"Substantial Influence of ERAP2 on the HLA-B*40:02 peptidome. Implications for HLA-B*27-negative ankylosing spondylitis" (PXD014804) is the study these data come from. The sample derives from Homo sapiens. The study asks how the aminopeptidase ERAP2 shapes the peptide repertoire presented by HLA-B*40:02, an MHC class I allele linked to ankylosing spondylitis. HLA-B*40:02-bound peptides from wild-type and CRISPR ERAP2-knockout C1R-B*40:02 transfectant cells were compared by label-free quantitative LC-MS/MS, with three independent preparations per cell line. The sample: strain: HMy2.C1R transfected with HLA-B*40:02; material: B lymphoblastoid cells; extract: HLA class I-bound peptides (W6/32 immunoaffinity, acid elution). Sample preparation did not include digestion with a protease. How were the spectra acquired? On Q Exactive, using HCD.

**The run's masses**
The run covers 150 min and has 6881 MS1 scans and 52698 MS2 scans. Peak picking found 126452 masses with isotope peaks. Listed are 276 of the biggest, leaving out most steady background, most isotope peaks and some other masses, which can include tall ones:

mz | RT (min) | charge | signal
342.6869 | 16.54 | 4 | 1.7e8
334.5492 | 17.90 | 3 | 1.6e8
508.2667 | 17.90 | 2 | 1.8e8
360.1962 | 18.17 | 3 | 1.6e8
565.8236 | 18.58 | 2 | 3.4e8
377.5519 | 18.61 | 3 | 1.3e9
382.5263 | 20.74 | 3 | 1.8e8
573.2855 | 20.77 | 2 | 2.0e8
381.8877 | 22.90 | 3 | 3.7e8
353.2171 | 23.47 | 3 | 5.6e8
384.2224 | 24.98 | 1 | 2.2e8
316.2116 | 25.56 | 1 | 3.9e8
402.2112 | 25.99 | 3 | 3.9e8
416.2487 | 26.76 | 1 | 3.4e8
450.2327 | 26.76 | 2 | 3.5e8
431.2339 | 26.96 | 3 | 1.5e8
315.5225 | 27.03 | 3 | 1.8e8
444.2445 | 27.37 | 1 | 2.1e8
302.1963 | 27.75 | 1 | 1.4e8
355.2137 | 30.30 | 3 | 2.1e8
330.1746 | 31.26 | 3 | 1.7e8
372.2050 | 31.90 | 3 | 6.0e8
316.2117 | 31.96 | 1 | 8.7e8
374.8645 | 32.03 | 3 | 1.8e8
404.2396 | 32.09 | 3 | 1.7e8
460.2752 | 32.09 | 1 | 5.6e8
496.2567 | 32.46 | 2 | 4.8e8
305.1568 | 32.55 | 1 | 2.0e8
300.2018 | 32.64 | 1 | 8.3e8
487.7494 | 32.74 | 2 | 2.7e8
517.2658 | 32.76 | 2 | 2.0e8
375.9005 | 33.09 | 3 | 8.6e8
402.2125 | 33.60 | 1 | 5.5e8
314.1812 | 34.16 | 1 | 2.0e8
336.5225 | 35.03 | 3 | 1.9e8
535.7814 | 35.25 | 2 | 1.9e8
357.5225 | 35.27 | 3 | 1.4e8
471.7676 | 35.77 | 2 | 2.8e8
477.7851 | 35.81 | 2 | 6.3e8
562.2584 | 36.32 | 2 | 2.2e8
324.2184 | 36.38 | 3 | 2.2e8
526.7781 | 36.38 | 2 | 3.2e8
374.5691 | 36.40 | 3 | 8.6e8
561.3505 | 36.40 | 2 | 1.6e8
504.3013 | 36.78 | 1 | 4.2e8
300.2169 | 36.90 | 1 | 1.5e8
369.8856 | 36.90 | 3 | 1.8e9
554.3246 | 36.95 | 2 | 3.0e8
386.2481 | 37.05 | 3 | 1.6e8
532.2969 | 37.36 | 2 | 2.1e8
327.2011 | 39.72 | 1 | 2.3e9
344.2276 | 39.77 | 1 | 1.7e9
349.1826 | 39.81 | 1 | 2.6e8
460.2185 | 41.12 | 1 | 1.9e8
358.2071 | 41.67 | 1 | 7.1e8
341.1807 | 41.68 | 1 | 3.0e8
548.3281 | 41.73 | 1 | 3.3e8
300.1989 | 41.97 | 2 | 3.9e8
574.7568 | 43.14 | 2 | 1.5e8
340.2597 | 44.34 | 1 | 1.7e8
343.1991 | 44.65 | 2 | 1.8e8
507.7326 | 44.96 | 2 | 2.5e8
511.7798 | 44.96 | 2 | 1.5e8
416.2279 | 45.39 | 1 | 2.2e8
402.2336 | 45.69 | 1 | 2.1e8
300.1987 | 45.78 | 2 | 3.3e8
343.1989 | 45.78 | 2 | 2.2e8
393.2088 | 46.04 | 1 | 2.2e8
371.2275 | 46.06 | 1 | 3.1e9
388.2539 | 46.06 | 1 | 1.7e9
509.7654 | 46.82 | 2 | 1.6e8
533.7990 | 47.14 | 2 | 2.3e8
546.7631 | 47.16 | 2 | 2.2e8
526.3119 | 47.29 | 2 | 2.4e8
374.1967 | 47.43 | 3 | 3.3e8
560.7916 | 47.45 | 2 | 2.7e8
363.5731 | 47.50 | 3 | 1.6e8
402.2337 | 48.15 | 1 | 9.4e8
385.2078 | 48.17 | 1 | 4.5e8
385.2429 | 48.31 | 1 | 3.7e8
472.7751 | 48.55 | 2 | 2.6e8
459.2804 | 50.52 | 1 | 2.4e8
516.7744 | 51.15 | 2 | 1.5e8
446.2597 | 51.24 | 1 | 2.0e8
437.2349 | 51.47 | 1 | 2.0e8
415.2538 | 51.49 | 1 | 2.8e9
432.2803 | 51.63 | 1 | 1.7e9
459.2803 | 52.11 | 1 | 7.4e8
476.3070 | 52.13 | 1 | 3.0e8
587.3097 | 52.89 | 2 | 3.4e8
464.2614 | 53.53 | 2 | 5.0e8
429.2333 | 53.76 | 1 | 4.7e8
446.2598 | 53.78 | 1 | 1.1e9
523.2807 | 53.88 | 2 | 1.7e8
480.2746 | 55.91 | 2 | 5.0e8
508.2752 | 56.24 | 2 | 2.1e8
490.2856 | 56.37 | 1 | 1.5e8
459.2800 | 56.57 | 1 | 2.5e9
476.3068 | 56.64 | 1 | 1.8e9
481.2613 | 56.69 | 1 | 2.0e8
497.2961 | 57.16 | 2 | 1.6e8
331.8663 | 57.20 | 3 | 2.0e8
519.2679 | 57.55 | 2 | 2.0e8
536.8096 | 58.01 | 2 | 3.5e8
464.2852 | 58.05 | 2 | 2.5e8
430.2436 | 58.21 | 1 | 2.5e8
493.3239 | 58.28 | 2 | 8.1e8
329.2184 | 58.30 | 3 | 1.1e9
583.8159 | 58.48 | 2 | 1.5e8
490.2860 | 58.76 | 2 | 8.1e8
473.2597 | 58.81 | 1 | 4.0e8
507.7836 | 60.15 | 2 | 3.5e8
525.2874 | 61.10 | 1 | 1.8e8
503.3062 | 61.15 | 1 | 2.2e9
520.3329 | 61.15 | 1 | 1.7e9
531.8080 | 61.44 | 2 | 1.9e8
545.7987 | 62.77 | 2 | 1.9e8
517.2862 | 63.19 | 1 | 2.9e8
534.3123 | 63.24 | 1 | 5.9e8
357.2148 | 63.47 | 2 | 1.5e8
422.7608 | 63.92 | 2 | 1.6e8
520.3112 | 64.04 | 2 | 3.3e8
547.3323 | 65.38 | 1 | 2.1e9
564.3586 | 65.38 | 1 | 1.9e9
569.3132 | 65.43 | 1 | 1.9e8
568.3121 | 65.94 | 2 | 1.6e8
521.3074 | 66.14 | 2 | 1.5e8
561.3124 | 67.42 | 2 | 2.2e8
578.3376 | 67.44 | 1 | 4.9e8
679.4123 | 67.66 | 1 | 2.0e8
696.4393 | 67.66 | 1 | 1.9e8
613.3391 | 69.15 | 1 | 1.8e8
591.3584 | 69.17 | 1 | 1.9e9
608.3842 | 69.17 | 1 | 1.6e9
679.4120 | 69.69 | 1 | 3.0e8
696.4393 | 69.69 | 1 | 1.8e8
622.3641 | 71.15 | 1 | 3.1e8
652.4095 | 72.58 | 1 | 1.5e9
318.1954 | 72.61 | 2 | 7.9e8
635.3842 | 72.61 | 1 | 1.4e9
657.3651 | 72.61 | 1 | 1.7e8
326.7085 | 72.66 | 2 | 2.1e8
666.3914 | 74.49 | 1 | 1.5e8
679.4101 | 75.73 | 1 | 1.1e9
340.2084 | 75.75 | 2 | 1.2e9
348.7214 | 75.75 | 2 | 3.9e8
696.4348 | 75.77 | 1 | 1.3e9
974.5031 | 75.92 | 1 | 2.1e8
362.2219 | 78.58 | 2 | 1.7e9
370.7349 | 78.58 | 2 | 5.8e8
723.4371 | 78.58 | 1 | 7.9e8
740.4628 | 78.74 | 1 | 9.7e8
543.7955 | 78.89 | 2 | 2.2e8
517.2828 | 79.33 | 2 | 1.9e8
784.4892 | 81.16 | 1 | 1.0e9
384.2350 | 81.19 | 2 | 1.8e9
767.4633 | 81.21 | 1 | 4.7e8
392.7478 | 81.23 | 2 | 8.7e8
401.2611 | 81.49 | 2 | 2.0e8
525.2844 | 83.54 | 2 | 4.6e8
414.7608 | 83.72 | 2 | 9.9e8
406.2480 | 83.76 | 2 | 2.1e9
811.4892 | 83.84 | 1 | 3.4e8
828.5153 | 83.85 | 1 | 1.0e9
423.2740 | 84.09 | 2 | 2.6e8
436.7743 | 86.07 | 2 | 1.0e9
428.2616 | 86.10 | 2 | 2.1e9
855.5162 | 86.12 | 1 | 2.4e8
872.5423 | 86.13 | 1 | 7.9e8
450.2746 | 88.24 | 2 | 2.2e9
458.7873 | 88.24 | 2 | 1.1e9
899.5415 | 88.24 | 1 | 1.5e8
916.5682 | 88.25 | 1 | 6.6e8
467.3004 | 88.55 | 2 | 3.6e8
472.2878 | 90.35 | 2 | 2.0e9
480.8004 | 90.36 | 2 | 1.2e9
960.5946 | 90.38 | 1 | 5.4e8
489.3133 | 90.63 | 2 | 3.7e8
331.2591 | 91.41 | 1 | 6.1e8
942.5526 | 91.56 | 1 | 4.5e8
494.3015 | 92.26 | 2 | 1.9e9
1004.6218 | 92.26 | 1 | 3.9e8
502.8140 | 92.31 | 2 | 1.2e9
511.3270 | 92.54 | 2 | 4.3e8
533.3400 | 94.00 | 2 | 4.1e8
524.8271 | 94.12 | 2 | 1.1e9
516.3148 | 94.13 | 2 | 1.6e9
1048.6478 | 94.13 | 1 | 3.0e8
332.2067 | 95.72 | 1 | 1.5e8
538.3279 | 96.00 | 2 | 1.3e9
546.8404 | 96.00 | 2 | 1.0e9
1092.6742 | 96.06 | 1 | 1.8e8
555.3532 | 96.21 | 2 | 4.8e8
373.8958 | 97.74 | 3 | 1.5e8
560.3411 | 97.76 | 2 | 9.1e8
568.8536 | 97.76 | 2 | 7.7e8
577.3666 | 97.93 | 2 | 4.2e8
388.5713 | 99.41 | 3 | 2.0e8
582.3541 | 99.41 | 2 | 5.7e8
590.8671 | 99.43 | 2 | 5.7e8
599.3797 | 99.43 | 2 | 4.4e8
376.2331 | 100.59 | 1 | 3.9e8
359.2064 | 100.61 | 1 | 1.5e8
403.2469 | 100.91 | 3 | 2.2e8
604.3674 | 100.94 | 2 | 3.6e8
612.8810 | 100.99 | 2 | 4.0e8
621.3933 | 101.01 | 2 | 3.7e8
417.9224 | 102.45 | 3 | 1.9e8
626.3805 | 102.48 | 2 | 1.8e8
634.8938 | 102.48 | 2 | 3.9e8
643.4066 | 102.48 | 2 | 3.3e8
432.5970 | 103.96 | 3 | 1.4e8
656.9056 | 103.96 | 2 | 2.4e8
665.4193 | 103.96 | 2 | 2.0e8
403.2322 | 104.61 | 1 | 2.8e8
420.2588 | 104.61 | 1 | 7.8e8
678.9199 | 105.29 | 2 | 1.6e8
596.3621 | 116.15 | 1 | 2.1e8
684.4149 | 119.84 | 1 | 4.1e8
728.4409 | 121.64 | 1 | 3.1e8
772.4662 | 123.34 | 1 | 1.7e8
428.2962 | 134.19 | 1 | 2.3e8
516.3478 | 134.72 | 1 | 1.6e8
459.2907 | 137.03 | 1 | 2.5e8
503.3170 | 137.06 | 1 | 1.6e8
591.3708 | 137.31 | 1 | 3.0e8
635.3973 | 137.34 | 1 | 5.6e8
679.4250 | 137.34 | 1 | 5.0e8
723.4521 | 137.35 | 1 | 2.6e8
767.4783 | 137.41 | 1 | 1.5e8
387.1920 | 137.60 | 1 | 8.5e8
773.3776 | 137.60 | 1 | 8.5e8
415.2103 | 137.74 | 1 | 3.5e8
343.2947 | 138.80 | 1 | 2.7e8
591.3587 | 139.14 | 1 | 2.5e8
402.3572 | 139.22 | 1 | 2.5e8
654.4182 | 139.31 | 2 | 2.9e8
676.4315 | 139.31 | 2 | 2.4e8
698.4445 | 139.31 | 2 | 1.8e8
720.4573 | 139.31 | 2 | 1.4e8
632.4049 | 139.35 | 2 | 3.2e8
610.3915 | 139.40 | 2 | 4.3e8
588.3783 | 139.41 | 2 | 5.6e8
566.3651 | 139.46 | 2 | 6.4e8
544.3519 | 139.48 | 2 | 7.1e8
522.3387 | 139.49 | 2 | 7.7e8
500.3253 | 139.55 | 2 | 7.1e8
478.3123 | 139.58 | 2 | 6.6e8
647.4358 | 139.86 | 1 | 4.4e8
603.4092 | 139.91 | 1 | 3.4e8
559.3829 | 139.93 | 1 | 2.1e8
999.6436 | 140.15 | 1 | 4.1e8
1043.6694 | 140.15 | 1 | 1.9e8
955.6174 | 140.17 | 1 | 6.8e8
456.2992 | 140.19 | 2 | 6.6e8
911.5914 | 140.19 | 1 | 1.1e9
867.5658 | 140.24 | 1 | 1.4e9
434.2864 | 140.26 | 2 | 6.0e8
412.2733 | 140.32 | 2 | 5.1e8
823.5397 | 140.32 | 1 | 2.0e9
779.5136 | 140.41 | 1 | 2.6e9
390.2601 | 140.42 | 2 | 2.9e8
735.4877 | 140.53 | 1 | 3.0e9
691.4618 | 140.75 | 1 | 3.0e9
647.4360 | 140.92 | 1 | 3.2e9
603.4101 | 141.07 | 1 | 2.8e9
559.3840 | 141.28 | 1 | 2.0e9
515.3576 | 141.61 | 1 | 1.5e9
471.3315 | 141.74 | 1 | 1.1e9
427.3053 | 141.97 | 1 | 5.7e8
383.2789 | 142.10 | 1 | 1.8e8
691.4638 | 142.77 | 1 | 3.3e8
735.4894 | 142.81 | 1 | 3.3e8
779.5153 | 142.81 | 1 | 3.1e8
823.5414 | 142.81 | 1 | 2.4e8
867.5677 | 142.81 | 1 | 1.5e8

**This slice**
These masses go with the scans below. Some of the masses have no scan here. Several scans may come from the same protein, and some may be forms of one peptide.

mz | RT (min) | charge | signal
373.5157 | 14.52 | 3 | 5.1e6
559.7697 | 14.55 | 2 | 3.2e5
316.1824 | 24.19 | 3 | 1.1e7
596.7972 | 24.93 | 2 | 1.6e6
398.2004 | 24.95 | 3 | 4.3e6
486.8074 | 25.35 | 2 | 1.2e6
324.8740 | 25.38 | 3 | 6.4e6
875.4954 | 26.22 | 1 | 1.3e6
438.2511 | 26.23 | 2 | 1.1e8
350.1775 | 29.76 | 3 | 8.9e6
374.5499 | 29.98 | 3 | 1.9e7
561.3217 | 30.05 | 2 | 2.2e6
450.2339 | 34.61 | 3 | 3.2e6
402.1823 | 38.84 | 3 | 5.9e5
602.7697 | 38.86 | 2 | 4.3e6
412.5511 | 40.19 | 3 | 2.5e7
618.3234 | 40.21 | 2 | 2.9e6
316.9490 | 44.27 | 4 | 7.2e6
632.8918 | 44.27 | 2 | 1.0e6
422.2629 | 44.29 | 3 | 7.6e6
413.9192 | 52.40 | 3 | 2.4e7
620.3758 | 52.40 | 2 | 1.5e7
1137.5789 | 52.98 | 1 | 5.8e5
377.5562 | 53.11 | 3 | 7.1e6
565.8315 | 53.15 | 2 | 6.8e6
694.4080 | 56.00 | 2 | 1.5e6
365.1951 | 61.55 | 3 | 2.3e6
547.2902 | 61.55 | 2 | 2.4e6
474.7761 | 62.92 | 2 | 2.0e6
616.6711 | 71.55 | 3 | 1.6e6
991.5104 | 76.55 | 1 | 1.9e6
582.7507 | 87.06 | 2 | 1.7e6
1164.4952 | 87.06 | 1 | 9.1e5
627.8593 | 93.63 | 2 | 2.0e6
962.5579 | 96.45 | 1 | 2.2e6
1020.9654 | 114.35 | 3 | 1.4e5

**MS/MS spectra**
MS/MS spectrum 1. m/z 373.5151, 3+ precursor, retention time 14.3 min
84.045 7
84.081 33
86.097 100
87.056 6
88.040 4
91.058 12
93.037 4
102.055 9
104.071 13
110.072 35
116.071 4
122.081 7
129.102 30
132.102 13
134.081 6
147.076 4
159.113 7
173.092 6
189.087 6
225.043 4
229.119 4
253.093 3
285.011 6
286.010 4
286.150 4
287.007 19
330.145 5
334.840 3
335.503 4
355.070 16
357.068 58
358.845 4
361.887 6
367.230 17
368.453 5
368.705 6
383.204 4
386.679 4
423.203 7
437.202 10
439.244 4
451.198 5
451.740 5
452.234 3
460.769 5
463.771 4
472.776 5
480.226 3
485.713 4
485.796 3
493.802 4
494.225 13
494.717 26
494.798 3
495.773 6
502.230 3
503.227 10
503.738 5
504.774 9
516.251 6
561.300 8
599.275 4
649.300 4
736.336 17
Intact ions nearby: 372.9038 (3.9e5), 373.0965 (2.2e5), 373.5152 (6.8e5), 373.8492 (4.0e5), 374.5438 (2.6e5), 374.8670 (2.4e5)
Top hit: SERPEHHNL
Confidence: 0.99
Close rivals: none close
Fragment ions:
84.05  imm(E-18)
86.10  imm(L/I)
87.06  imm(N)
102.06  imm(E)
110.07  imm(H)
132.10  y1
189.09  a2
229.12  y2-17
383.20  y3
437.20  b7(2+)
451.74  y7(2+)
452.23  b4-18
485.71  b8-17(2+)
494.23  b8(2+)
503.23  y4-17
516.25  y8(2+)
599.28  b5
649.30  y5
736.34  b6

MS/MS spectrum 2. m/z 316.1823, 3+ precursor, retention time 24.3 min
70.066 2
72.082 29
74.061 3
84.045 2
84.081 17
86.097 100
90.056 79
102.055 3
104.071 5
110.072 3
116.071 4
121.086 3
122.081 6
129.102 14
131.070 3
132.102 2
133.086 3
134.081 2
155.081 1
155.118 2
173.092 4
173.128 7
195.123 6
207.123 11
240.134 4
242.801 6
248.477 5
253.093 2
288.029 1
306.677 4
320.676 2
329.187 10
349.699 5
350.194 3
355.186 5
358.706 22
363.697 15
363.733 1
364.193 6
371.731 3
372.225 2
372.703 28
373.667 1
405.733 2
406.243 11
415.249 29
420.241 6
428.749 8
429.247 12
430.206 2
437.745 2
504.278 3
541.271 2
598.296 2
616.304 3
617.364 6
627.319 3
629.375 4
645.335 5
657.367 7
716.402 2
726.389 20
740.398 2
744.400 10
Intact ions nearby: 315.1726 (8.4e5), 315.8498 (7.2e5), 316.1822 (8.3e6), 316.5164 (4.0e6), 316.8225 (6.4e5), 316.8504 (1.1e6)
Top hit: KERSGVSLA
Confidence: 0.90
Close rivals: none close
Fragment ions:
72.08  imm(V)
84.05  imm(E-18)
84.08  imm(K-17)
86.10  imm(L/I)
90.06  y1
102.06  imm(E)
240.13  b2-18
320.68  b6-17(2+)
329.19  b6(2+)
363.70  b7-18(2+)
364.19  b7-17(2+)
372.70  b7(2+)
420.24  b8-18(2+)
429.25  b8(2+)
430.21  internal ERSG
541.27  b5-17
629.38  a6
657.37  b6
716.40  a7
726.39  b7-18
744.40  b7

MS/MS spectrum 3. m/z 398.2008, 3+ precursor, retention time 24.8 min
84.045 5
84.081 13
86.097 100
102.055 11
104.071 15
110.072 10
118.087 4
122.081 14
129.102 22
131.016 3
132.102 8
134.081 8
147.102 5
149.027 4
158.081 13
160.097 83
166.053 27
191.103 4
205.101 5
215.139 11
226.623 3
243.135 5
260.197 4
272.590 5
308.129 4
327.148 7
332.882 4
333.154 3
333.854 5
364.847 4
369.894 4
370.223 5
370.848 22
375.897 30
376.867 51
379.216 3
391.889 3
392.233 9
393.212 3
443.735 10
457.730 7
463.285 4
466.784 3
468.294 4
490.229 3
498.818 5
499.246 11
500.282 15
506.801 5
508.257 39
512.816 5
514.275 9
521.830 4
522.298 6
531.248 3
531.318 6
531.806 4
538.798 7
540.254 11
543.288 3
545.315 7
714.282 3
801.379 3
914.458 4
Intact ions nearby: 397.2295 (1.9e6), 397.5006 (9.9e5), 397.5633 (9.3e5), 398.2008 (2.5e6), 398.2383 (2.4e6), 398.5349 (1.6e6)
Top hit: IEREKEELM[+15.9949]
Confidence: 0.99
Close rivals: none close
Fragment ions:
84.05  imm(E-18)
84.08  imm(K-17)
86.10  imm(L/I)
102.06  imm(E)
166.05  y1
215.14  a2
243.14  b2
376.87  prec-64(3+)
393.21  b6(2+)
457.73  b7(2+)
508.26  y8-64(2+)
514.28  b8(2+)
531.25  y8-18(2+)
540.25  y8(2+)
543.29  internal EREK
914.46  b7

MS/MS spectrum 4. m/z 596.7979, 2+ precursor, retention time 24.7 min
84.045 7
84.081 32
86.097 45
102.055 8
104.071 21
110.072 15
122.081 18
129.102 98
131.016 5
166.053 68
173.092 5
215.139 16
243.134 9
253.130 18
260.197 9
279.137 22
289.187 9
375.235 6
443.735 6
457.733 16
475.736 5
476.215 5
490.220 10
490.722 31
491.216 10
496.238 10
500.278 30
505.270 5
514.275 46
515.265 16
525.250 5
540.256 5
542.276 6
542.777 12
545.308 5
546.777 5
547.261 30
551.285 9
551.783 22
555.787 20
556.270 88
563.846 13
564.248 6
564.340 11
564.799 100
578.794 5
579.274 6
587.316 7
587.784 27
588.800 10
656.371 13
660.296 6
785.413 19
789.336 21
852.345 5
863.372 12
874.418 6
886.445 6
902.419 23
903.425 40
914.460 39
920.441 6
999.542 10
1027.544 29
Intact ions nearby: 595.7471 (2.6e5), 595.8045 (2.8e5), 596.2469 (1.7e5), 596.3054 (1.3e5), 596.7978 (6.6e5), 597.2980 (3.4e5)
The same neutral mass as scan 3, at another charge and at about the same time. Recurring here: that scan's b2, b7, b7(2+), b8(2+), y1 and y8(2+).
Top hit: IEREKEELM[+15.9949]
Confidence: 0.99
Close rivals: none close
Fragment ions:
84.05  imm(E-18)
84.08  imm(K-17)
86.10  imm(L/I)
102.06  imm(E)
166.05  y1
215.14  a2
243.13  b2
279.14  y2
443.74  y7-64(2+)
457.73  b7(2+)
475.74  y7(2+)
505.27  b8-18(2+)
514.28  b8(2+)
540.26  y8(2+)
564.80  prec-64(2+)
656.37  b5
785.41  b6
914.46  b7
999.54  a8
1027.54  b8

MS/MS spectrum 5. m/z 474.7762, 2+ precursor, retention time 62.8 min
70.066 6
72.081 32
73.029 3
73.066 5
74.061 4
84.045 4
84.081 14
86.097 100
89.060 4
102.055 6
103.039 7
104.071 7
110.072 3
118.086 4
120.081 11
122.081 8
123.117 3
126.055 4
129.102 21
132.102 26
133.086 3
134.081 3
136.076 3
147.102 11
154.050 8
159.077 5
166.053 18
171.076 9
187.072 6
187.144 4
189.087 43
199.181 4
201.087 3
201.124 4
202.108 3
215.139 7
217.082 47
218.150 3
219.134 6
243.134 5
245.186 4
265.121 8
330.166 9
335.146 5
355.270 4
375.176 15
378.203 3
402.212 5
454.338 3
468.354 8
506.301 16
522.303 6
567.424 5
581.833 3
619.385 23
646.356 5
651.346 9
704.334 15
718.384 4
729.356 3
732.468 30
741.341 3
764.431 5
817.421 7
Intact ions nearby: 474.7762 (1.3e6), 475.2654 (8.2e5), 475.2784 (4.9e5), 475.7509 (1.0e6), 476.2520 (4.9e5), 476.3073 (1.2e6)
Top hit: SELIKIVM[+15.9949]
Confidence: 0.99
Close rivals: none close
Fragment ions:
72.08  imm(V)
84.05  imm(E-18)
84.08  imm(K-17)
86.10  imm(L/I)
102.06  imm(E)
166.05  y1
189.09  a2
201.12  y2-64
215.14  internal EL-28
217.08  b2
243.13  internal EL
265.12  y2
330.17  b3
355.27  internal LIK
378.20  y3
454.34  internal IKIV
468.35  internal LIKI
506.30  y4
619.39  y5
732.47  y6

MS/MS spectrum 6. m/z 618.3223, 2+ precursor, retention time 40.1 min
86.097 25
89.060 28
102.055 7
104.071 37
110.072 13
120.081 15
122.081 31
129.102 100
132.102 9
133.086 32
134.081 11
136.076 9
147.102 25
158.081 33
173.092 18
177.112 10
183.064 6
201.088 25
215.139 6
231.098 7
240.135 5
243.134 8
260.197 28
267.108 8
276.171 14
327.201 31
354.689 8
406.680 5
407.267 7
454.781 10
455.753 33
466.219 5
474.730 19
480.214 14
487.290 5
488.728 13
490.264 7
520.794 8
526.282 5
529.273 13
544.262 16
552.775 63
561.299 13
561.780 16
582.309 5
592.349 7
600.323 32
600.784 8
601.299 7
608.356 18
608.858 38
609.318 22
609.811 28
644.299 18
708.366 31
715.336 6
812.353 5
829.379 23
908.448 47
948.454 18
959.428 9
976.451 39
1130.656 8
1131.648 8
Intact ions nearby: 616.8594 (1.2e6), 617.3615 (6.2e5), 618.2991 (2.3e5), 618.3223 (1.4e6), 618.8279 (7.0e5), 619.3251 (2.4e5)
Top hit: REKDDANFKL
Confidence: 0.99
Close rivals: none close
Fragment ions:
86.10  imm(L/I)
102.06  imm(E)
120.08  imm(F)
132.10  y1
260.20  y2
406.68  b7-17(2+)
407.27  y3
480.21  b8-17(2+)
488.73  b8(2+)
529.27  b4
544.26  b9-17(2+)
552.78  b9(2+)
592.35  y5
609.32  prec-18(2+)
609.81  prec-17(2+)
644.30  b5
715.34  b6
812.35  b7-17
829.38  b7
948.45  a8
959.43  b8-17
976.45  b8

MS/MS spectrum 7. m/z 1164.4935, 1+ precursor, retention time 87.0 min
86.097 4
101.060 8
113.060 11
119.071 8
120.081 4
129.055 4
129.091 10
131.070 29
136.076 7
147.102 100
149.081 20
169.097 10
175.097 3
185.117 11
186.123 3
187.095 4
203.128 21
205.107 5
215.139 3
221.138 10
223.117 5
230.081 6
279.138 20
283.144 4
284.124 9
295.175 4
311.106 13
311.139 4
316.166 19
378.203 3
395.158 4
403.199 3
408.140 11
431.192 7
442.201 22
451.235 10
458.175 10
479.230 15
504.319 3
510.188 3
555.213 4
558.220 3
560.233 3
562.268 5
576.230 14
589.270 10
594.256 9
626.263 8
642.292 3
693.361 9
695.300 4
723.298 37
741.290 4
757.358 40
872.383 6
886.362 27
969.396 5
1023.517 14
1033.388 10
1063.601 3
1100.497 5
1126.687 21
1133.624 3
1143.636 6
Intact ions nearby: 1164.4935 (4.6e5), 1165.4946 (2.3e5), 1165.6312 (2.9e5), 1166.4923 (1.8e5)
Top hit: YEDPAFYM[+15.9949]L
Confidence: 0.99
Close rivals: none close
Fragment ions:
86.10  imm(L/I)
120.08  imm(F)
136.08  imm(Y)
215.14  y2-64
279.14  y2
284.12  internal DPA
316.17  internal PAF
378.20  y3-64
408.14  b3
431.19  internal DPAF
442.20  y3
458.18  internal FYM[+15.9949]
479.23  internal PAFY
558.22  b5-18
576.23  b5
589.27  y4
626.26  internal PAFYM[+15.9949]
693.36  y6-64
695.30  a6
723.30  b6
757.36  y6
872.38  y7
886.36  b7
969.40  b8-64
1033.39  b8
1100.50  prec-64

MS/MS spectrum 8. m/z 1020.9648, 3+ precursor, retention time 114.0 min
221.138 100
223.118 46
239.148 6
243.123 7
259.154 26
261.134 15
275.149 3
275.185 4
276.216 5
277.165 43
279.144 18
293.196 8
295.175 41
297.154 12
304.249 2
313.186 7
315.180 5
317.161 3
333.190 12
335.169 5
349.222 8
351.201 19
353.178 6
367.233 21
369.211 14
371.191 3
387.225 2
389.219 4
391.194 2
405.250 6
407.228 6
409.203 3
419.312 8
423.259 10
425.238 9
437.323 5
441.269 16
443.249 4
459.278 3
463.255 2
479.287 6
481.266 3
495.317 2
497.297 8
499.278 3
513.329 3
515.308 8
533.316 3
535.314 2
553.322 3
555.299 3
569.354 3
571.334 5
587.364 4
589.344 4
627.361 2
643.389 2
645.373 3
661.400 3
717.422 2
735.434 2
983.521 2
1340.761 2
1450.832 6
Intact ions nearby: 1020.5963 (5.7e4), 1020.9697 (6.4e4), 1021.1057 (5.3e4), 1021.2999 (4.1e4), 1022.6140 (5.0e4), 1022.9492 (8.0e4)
Top hit: none found

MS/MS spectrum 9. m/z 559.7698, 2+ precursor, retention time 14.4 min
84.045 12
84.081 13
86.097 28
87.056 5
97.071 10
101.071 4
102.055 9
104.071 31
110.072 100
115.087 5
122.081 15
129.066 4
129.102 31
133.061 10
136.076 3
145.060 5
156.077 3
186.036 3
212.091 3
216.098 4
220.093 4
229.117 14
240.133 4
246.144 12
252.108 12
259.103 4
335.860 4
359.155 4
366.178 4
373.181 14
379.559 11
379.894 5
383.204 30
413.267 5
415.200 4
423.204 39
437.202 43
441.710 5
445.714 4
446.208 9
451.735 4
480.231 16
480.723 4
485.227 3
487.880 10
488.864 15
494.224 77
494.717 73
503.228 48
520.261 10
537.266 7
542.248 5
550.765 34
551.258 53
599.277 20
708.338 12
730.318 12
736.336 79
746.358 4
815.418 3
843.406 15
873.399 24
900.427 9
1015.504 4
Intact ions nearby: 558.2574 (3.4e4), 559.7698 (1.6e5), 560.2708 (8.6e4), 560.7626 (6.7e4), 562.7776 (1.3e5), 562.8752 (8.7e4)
Same neutral mass as scan 1, at another charge and at about the same time. The peaks in common include that scan's b5, b6, b7(2+), b8(2+), y3 and y7(2+).
Top hit: SERPEHHNL
Confidence: 0.99
Close rivals: none close
Fragment ions:
84.05  imm(E-18)
86.10  imm(L/I)
87.06  imm(N)
102.06  imm(E)
110.07  imm(H)
229.12  y2-17
246.14  y2
252.11  internal HN
366.18  y3-17
373.18  b3
383.20  y3
437.20  b7(2+)
451.74  y7(2+)
494.22  b8(2+)
520.26  y4
550.77  prec-18(2+)
551.26  prec-17(2+)
599.28  b5
708.34  a6
736.34  b6
746.36  y6
873.40  b7

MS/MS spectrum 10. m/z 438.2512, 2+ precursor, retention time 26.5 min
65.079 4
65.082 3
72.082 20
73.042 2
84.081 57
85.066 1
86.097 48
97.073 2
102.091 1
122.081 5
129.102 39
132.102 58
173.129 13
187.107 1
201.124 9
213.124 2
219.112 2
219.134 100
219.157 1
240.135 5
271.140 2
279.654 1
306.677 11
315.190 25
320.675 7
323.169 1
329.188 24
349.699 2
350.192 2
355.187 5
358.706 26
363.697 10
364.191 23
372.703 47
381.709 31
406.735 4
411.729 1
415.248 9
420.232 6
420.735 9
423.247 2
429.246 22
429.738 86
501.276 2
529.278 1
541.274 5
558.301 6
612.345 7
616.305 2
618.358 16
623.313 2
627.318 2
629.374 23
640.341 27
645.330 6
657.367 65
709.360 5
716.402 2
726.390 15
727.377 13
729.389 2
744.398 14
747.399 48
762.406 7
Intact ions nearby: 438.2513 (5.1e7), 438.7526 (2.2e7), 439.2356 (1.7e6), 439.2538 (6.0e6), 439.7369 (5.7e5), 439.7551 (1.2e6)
Against scan 2, this peptide measures about 71.04 Da lighter. Shared peaks include that scan's b6, b6(2+), b7 and b7(2+).
Top hit: KERSGVSL
Confidence: 0.99
Close rivals: none close
Fragment ions:
72.08  imm(V)
84.08  imm(K-17)
86.10  imm(L/I)
132.10  y1
187.11  internal VS
201.12  y2-18
219.13  y2
240.14  b2-18
271.14  b5-17(2+)
279.65  b5(2+)
320.68  b6-17(2+)
329.19  b6(2+)
363.70  b7-18(2+)
364.19  b7-17(2+)
372.70  b7(2+)
429.25  prec-18(2+)
429.74  prec-17(2+)
501.28  b4
541.27  b5-17
558.30  b5
618.36  y6
629.37  a6
640.34  b6-17
657.37  b6
716.40  a7
726.39  b7-18
727.38  b7-17
729.39  y7-18
744.40  b7
747.40  y7

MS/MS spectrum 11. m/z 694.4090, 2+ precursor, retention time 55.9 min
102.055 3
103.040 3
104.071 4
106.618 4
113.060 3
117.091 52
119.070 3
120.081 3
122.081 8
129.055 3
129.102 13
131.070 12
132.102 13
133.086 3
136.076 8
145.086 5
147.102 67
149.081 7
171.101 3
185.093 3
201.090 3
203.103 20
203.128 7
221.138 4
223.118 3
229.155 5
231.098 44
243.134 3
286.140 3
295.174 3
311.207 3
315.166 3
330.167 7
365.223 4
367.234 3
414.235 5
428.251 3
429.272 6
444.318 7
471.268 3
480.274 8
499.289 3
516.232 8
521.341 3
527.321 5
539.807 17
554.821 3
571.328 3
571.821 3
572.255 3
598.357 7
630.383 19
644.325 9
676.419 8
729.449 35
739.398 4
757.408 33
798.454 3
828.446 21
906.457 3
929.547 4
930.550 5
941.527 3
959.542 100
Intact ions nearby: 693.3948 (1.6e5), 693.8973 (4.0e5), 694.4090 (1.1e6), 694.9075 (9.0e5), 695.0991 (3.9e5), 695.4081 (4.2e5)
Top hit: unidentified

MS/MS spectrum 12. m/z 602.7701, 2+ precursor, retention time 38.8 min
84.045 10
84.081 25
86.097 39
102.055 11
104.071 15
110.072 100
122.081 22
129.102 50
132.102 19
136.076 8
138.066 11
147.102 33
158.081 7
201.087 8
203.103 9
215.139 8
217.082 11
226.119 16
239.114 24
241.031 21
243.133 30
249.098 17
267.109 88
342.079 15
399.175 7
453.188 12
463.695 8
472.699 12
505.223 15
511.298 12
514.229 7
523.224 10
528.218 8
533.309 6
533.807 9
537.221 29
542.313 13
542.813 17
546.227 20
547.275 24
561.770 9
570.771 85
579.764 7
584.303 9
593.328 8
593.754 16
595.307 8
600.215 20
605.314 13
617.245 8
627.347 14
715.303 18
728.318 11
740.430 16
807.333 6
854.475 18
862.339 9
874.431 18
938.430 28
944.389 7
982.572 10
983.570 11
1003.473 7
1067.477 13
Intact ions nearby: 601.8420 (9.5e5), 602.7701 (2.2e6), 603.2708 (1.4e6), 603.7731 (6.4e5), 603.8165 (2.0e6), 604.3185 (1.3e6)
Top hit: HEWM[+15.9949]KSEEL
Confidence: 0.99
Close rivals: none close
Fragment ions:
84.05  imm(E-18)
84.08  imm(K-17)
86.10  imm(L/I)
102.06  imm(E)
110.07  imm(H)
132.10  y1
217.08  internal SE
239.11  a2
243.13  y2-18
249.10  b2-18
267.11  b2
399.18  b6-18(2+)
453.19  b3
463.70  b7-18(2+)
472.70  b7(2+)
528.22  b8-18(2+)
537.22  b8(2+)
570.77  prec-64(2+)
605.31  y5
728.32  b5
874.43  y7-64
938.43  y7
944.39  b7
1003.47  y8-64
1067.48  y8

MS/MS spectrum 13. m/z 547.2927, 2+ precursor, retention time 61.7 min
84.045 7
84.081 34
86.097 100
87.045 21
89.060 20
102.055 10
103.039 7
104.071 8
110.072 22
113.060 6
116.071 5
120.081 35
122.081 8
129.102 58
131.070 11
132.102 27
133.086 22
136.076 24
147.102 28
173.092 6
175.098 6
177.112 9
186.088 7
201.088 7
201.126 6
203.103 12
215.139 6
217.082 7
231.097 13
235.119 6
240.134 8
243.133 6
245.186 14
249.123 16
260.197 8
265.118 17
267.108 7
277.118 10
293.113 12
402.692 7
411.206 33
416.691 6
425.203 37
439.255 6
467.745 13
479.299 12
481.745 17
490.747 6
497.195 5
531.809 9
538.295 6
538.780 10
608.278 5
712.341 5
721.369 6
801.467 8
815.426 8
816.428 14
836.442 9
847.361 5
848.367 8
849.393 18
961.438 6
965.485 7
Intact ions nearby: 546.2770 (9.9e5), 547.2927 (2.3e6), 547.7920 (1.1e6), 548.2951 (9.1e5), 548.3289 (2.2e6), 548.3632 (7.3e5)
Top hit: KEGWNPHLL
Confidence: 0.99
Close rivals: none close
Fragment ions:
84.05  imm(E-18)
84.08  imm(K-17)
86.10  imm(L/I)
102.06  imm(E)
110.07  imm(H)
132.10  y1
240.13  b2-18
245.19  y2
416.69  b7-17(2+)
425.20  b7(2+)
479.30  y4
481.75  b8(2+)
538.78  prec-17(2+)
712.34  b6
836.44  y7
849.39  b7
965.49  y8

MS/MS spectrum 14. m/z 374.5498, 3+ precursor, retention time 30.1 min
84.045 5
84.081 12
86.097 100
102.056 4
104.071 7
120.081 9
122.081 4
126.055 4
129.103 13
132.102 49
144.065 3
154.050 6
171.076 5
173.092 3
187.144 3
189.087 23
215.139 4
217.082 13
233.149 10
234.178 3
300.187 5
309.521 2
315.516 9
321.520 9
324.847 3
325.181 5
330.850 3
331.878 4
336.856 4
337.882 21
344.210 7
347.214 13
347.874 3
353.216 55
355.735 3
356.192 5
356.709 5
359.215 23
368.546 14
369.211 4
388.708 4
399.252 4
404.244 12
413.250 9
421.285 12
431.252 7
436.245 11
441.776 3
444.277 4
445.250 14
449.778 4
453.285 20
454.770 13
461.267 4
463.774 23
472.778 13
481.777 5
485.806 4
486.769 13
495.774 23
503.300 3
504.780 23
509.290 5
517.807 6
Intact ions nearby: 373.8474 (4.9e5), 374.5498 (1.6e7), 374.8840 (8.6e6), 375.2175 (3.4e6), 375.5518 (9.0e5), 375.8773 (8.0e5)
Top hit: SEKRM[+15.9949]KLTL
Confidence: 0.99
Close rivals: none close
Fragment ions:
84.05  imm(E-18)
84.08  imm(K-17)
86.10  imm(L/I)
102.06  imm(E)
132.10  y1
173.09  b3(2+)
189.09  a2
215.14  y2-18
217.08  b2
233.15  y2
353.22  prec-64(3+)
368.55  prec-18(3+)
388.71  b6(2+)
421.29  y7-64(2+)
436.25  b7-18(2+)
444.28  y7-18(2+)
445.25  b7(2+)
453.29  y7(2+)
485.81  y8-64(2+)
486.77  b8-18(2+)
495.77  b8(2+)
509.29  y8-17(2+)
517.81  y8(2+)

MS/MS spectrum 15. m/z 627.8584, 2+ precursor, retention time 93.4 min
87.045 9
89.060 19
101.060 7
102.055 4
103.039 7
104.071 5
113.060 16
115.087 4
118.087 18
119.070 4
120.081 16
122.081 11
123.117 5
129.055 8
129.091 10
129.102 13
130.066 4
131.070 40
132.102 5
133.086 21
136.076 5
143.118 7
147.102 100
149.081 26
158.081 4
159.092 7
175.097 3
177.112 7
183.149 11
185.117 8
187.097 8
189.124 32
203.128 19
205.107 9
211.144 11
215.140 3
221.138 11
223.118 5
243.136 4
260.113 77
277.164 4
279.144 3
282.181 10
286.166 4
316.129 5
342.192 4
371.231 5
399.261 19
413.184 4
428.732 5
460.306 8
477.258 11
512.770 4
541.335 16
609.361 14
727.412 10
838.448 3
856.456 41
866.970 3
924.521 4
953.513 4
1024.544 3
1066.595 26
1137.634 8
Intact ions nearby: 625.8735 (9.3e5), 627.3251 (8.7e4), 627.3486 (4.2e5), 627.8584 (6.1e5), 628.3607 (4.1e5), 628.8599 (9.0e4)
Top hit: KELGIWEPLAV
Confidence: 0.99
Close rivals: none close
Fragment ions:
102.06  imm(E)
118.09  y1
159.09  imm(W)
189.12  y2
282.18  internal PLA
371.23  b3
399.26  y4
413.18  internal WEP
428.73  b7(2+)
477.26  b8(2+)
541.34  b5
727.41  b6
838.45  b7-18
856.46  b7
953.51  b8
1066.60  b9
1137.63  b10

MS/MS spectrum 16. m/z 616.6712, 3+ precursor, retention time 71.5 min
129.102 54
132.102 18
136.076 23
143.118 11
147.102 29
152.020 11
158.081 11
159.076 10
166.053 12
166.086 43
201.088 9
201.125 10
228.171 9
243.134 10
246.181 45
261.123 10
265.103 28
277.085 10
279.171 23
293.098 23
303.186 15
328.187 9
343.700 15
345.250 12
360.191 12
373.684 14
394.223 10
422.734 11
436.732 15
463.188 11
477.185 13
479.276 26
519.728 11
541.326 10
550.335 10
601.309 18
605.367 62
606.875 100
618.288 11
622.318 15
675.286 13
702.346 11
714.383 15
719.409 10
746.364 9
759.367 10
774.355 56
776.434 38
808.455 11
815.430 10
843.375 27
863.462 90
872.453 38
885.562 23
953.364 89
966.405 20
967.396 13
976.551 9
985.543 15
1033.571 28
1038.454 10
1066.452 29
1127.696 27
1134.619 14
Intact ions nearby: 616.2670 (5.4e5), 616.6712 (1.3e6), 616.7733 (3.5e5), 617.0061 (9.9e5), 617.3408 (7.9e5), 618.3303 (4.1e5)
Top hit: LPKM[+15.9949]DITGLSGNPYVKV
Confidence: 0.99
Close rivals: none close
Fragment ions:
136.08  imm(Y)
228.17  y2-18
246.18  y2
303.19  y5(2+)
345.25  y3
360.19  internal PYV
436.73  b8(2+)
601.31  b5
605.37  y5
622.32  b12(2+)
702.35  internal PKM[+15.9949]DIT
714.38  b6
719.41  y6
776.43  y7
808.46  b8-64
815.43  b7
863.46  y8
872.45  b8
976.55  y9
985.54  b9
1033.57  y10
1134.62  y11

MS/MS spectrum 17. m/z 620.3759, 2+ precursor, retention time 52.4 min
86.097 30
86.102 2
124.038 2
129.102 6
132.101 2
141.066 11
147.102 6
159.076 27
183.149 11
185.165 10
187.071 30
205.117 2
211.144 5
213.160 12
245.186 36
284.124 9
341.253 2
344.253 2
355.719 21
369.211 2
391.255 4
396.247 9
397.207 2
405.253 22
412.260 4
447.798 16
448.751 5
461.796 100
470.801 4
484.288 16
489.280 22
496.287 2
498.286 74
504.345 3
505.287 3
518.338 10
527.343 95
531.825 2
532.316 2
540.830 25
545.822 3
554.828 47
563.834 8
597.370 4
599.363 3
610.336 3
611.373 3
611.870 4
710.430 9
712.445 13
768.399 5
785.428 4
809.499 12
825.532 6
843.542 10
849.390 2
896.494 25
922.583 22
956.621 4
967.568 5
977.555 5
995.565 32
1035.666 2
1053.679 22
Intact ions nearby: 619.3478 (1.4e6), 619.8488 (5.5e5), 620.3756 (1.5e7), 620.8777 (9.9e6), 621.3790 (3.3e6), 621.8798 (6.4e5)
Top hit: GEPIGRGTKVIL
Confidence: 0.99
Close rivals: none close
Fragment ions:
86.10  imm(L/I)
132.10  y1
159.08  a2
183.15  internal PI-28
185.17  internal VI-28
187.07  b2
211.14  internal PI
213.16  internal VI
245.19  y2
284.12  b3
341.25  internal KVI
344.25  y3
369.21  a4
397.21  b4
448.75  b9(2+)
489.28  b10-18(2+)
498.29  b10(2+)
518.34  y10-18(2+)
527.34  y10(2+)
545.82  b11-18(2+)
554.83  b11(2+)
610.34  b6
611.37  prec-18(2+)
611.87  prec-18(2+) isotope
768.40  b8
825.53  y8-18
843.54  y8
896.49  b9
956.62  y9
967.57  a10
977.56  b10-18
995.57  b10
1035.67  y10-18
1053.68  y10

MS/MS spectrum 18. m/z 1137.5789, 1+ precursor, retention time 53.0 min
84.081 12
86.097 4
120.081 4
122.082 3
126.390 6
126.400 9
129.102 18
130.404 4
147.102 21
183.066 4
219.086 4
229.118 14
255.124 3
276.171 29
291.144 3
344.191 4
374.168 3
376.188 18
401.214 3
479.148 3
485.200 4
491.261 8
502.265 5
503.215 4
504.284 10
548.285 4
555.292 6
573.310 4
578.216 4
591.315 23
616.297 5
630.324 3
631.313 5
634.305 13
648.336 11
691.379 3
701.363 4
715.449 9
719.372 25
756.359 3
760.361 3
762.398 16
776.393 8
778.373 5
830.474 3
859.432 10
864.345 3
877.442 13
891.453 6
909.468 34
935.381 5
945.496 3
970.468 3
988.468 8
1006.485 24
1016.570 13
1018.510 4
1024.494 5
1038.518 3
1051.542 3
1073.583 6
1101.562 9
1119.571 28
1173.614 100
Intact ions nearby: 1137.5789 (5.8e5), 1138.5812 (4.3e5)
Top hit: VEFKSGAGTEL
Confidence: 0.99
Close rivals: none close
Fragment ions:
84.08  imm(K-17)
86.10  imm(L/I)
120.08  imm(F)
229.12  b2
276.17  internal FK
344.19  internal KSGA
376.19  b3
504.28  b4
591.32  b5
616.30  y7-18
630.32  b6-18
631.31  b6-17
634.31  y7
648.34  b6
691.38  a7
701.36  b7-18
719.37  b7
762.40  y8
776.39  b8
859.43  b9-18
877.44  b9
891.45  y9-18
909.47  y9
988.47  b10-18
1006.49  b10
1038.52  y10
1119.57  prec-18

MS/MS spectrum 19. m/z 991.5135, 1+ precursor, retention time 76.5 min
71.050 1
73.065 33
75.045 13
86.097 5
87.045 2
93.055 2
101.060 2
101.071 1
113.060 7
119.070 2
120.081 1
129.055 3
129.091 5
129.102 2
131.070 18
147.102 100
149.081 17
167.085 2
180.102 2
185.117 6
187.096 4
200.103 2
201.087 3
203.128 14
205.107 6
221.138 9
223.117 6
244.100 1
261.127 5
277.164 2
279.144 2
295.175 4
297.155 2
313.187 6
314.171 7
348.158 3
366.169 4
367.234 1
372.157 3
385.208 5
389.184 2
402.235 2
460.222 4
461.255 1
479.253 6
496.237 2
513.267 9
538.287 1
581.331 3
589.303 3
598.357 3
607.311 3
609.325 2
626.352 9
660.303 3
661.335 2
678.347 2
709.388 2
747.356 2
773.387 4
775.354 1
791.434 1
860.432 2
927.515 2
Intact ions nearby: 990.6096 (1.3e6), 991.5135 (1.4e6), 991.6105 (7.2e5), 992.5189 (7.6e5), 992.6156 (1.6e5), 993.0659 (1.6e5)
Top hit: AEIAQLM[+15.9949]SL
Confidence: 0.99
Close rivals: none close
Fragment ions:
86.10  imm(L/I)
101.07  imm(Q)
201.09  b2
314.17  b3
348.16  y3-18
366.17  y3
385.21  b4
479.25  y4
496.24  b5-17
513.27  b5
589.30  y5-18
598.36  a6
607.31  y5
609.33  b6-17
626.35  b6
678.35  y6
709.39  b7-64
773.39  b7
791.43  y7
927.52  prec-64

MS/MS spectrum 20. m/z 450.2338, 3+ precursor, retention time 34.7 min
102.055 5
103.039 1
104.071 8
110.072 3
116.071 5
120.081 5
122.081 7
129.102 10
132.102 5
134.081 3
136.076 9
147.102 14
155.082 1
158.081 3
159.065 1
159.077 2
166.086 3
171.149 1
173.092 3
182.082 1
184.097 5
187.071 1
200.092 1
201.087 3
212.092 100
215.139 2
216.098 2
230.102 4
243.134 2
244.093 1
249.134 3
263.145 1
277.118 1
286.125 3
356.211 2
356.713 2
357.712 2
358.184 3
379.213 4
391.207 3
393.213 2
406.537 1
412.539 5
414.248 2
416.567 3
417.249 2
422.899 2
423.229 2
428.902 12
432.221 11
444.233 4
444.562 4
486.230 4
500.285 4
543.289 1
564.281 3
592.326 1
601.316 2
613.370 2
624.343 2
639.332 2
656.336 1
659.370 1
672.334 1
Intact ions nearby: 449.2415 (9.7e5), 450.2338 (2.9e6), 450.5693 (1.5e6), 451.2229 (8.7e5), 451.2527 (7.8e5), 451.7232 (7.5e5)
Top hit: REKEELM[+15.9949]ERL
Confidence: 0.90
Close rivals: none close
Fragment ions:
102.06  imm(E)
132.10  y1
263.15  b4-18(2+)
393.21  b6(2+)
414.25  b3
417.25  y3
428.90  prec-64(3+)
444.23  prec-18(3+)
444.56  prec-17(3+)
500.29  y4-64
543.29  b4
564.28  y4
613.37  y5-64
672.33  b5

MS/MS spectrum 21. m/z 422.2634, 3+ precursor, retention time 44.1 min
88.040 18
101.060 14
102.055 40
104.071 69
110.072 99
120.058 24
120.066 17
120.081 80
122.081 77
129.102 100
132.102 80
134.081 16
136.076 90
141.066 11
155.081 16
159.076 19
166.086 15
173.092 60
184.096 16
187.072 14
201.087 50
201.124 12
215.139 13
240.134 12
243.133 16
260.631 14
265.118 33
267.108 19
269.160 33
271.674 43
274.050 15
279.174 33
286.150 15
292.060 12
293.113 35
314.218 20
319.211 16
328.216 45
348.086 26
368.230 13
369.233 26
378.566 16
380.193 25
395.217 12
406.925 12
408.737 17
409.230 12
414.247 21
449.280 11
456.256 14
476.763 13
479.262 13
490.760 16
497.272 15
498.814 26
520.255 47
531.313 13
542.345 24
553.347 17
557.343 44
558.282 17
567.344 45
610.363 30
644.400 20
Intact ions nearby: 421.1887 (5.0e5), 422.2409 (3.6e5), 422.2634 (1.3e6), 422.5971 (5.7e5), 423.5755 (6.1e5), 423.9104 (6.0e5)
Top hit: REKKILEVHI
Confidence: 0.99
Close rivals: none close
Fragment ions:
102.06  imm(E)
110.07  imm(H)
132.10  y1
240.13  y4-18(2+)
269.16  y2
271.67  b4(2+)
286.15  b2
319.21  b5-18(2+)
328.22  b5(2+)
368.23  y3
414.25  b3
449.28  b7(2+)
479.26  y4-18
497.27  y4
498.81  b8(2+)
542.35  b4
567.34  b9(2+)
610.36  y5

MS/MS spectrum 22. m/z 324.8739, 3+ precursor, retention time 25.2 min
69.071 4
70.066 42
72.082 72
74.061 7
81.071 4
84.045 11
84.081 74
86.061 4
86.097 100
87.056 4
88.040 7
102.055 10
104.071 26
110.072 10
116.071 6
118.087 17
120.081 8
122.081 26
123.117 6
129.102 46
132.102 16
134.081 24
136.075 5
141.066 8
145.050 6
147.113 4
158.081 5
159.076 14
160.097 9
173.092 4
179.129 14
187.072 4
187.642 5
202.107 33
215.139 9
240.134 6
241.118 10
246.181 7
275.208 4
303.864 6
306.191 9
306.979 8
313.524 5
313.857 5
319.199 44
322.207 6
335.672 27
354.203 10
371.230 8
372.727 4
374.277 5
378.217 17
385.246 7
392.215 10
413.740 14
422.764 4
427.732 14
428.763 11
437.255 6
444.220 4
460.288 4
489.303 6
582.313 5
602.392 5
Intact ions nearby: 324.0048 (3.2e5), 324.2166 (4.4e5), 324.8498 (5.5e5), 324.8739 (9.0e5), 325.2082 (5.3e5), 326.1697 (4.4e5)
Top hit: KEILDKKV
Confidence: 0.99
Close rivals: none close
Fragment ions:
72.08  imm(V)
84.05  imm(E-18)
84.08  imm(K-17)
86.10  imm(L/I)
88.04  imm(D)
102.06  imm(E)
118.09  y1
179.13  y3-17(2+)
187.64  y3(2+)
240.13  b2-18
241.12  b2-17
246.18  y2
319.20  prec-17(3+)
354.20  b3-17
371.23  b3
374.28  y3
422.76  y7(2+)
489.30  y4
582.31  b5-17
602.39  y5

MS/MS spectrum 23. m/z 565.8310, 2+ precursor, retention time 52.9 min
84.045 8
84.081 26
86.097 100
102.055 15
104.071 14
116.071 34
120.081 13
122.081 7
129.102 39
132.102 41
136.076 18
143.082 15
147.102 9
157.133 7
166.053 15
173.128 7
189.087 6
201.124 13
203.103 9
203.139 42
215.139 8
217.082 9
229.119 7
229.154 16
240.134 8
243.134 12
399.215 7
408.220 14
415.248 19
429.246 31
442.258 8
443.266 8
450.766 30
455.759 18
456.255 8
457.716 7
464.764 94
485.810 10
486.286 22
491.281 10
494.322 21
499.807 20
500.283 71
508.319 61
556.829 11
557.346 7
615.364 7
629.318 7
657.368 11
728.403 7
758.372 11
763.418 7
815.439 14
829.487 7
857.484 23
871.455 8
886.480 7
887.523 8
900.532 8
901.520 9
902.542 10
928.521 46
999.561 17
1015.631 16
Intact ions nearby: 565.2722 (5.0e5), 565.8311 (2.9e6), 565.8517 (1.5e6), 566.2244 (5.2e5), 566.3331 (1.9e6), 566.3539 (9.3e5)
Compared with scan 2, this peptide measures about 184.12 Da heavier. The peaks in common include that scan's b6 and b8(2+). Shifted by that mass, divided by the ion's charge: scan 2's b7 to 928.52 (b9 here), b7(2+) to 464.76 (b9(2+) here).
Top hit: KERSGVSLAAL
Confidence: 0.90
Close rivals: none close
Fragment ions:
84.05  imm(E-18)
84.08  imm(K-17)
86.10  imm(L/I)
102.06  imm(E)
132.10  y1
143.08  internal AA
173.13  internal SL-28
201.12  internal SL
203.14  y2
240.13  b2-18
429.25  b8(2+)
455.76  b9-18(2+)
456.26  b9-17(2+)
464.76  b9(2+)
491.28  b10-18(2+)
500.28  b10(2+)
556.83  prec-18(2+)
657.37  b6
829.49  a8
857.48  b8
900.53  a9
928.52  b9
999.56  b10

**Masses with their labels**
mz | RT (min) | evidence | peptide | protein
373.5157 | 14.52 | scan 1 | SERPEHHNL | ZSWIM8
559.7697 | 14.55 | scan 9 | SERPEHHNL | ZSWIM8
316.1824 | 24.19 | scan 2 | KERSGVSLA | H1-4 (or a close relative)
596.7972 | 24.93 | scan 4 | IEREKEELM[+15.9949] | MSN (or a close relative)
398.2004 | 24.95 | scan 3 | IEREKEELM[+15.9949] | MSN (or a close relative)
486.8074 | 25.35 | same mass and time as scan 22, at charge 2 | KEILDKKV | HSP90AB1 (or a close relative)
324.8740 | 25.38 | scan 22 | KEILDKKV | HSP90AB1 (or a close relative)
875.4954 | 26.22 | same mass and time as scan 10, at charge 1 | KERSGVSL | H1-4 (or a close relative)
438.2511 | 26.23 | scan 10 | KERSGVSL | H1-4 (or a close relative)
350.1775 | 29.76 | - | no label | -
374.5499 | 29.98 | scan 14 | SEKRM[+15.9949]KLTL | PARP1
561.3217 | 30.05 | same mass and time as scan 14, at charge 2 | SEKRM[+15.9949]KLTL | PARP1
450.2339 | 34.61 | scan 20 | REKEELM[+15.9949]ERL | MSN (or a close relative)
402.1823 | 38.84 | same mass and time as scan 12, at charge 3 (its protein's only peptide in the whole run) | HEWM[+15.9949]KSEEL | NAT9 (rests on one peptide)
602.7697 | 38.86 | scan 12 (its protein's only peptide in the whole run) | HEWM[+15.9949]KSEEL | NAT9 (rests on one peptide)
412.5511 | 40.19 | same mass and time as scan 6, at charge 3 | REKDDANFKL | RNF20 (or a close relative)
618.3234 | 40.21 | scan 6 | REKDDANFKL | RNF20 (or a close relative)
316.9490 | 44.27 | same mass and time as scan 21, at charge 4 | REKKILEVHI | DNAJA1
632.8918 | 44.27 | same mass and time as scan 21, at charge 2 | REKKILEVHI | DNAJA1
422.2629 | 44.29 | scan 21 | REKKILEVHI | DNAJA1
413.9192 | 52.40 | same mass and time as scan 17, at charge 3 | GEPIGRGTKVIL | HSP90AB1 (or a close relative)
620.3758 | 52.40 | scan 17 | GEPIGRGTKVIL | HSP90AB1 (or a close relative)
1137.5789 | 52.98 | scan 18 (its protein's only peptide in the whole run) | VEFKSGAGTEL | SIRPB1 (or a close relative) (rests on one peptide)
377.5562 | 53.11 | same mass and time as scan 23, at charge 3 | KERSGVSLAAL | H1-4 (or a close relative)
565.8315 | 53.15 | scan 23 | KERSGVSLAAL | H1-4 (or a close relative)
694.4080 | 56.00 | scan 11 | no label | -
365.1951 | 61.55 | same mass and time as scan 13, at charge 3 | KEGWNPHLL | IL21R
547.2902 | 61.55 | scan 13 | KEGWNPHLL | IL21R
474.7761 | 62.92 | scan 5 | SELIKIVM[+15.9949] | SLC20A1
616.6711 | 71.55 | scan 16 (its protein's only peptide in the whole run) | LPKM[+15.9949]DITGLSGNPYVKV | SYT11 (rests on one peptide)
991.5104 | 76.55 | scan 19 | AEIAQLM[+15.9949]SL | HSP90AB1 (or a close relative)
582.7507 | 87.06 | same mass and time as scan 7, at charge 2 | YEDPAFYM[+15.9949]L | IL21R
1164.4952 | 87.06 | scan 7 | YEDPAFYM[+15.9949]L | IL21R
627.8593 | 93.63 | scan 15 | KELGIWEPLAV | CCT3
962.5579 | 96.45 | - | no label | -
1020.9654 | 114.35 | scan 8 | no label | -

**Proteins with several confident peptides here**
- Scans 2, 10 and 23: 3 peptides of Histone H1.4 (H1-4, P10412). These scans cover residues 52-62 of its 219 residues. Each could also come from a close relative.
- Scans 3, 4 and 20: 2 peptides of Moesin (MSN, P26038). These scans cover residues 340-351 of its 577 residues. Each could also come from a close relative.
- Scans 7 and 13: 2 peptides of Interleukin-21 receptor (IL21R, Q9HBE5). These scans cover residues 142-150 and 231-239 of its 538 residues.
- Scans 17, 19 and 22: 3 peptides of Heat shock protein HSP 90-beta (HSP90AB1, P08238). These scans cover residues 19-27, 172-183 and 568-575 of its 724 residues. Each could also come from a close relative.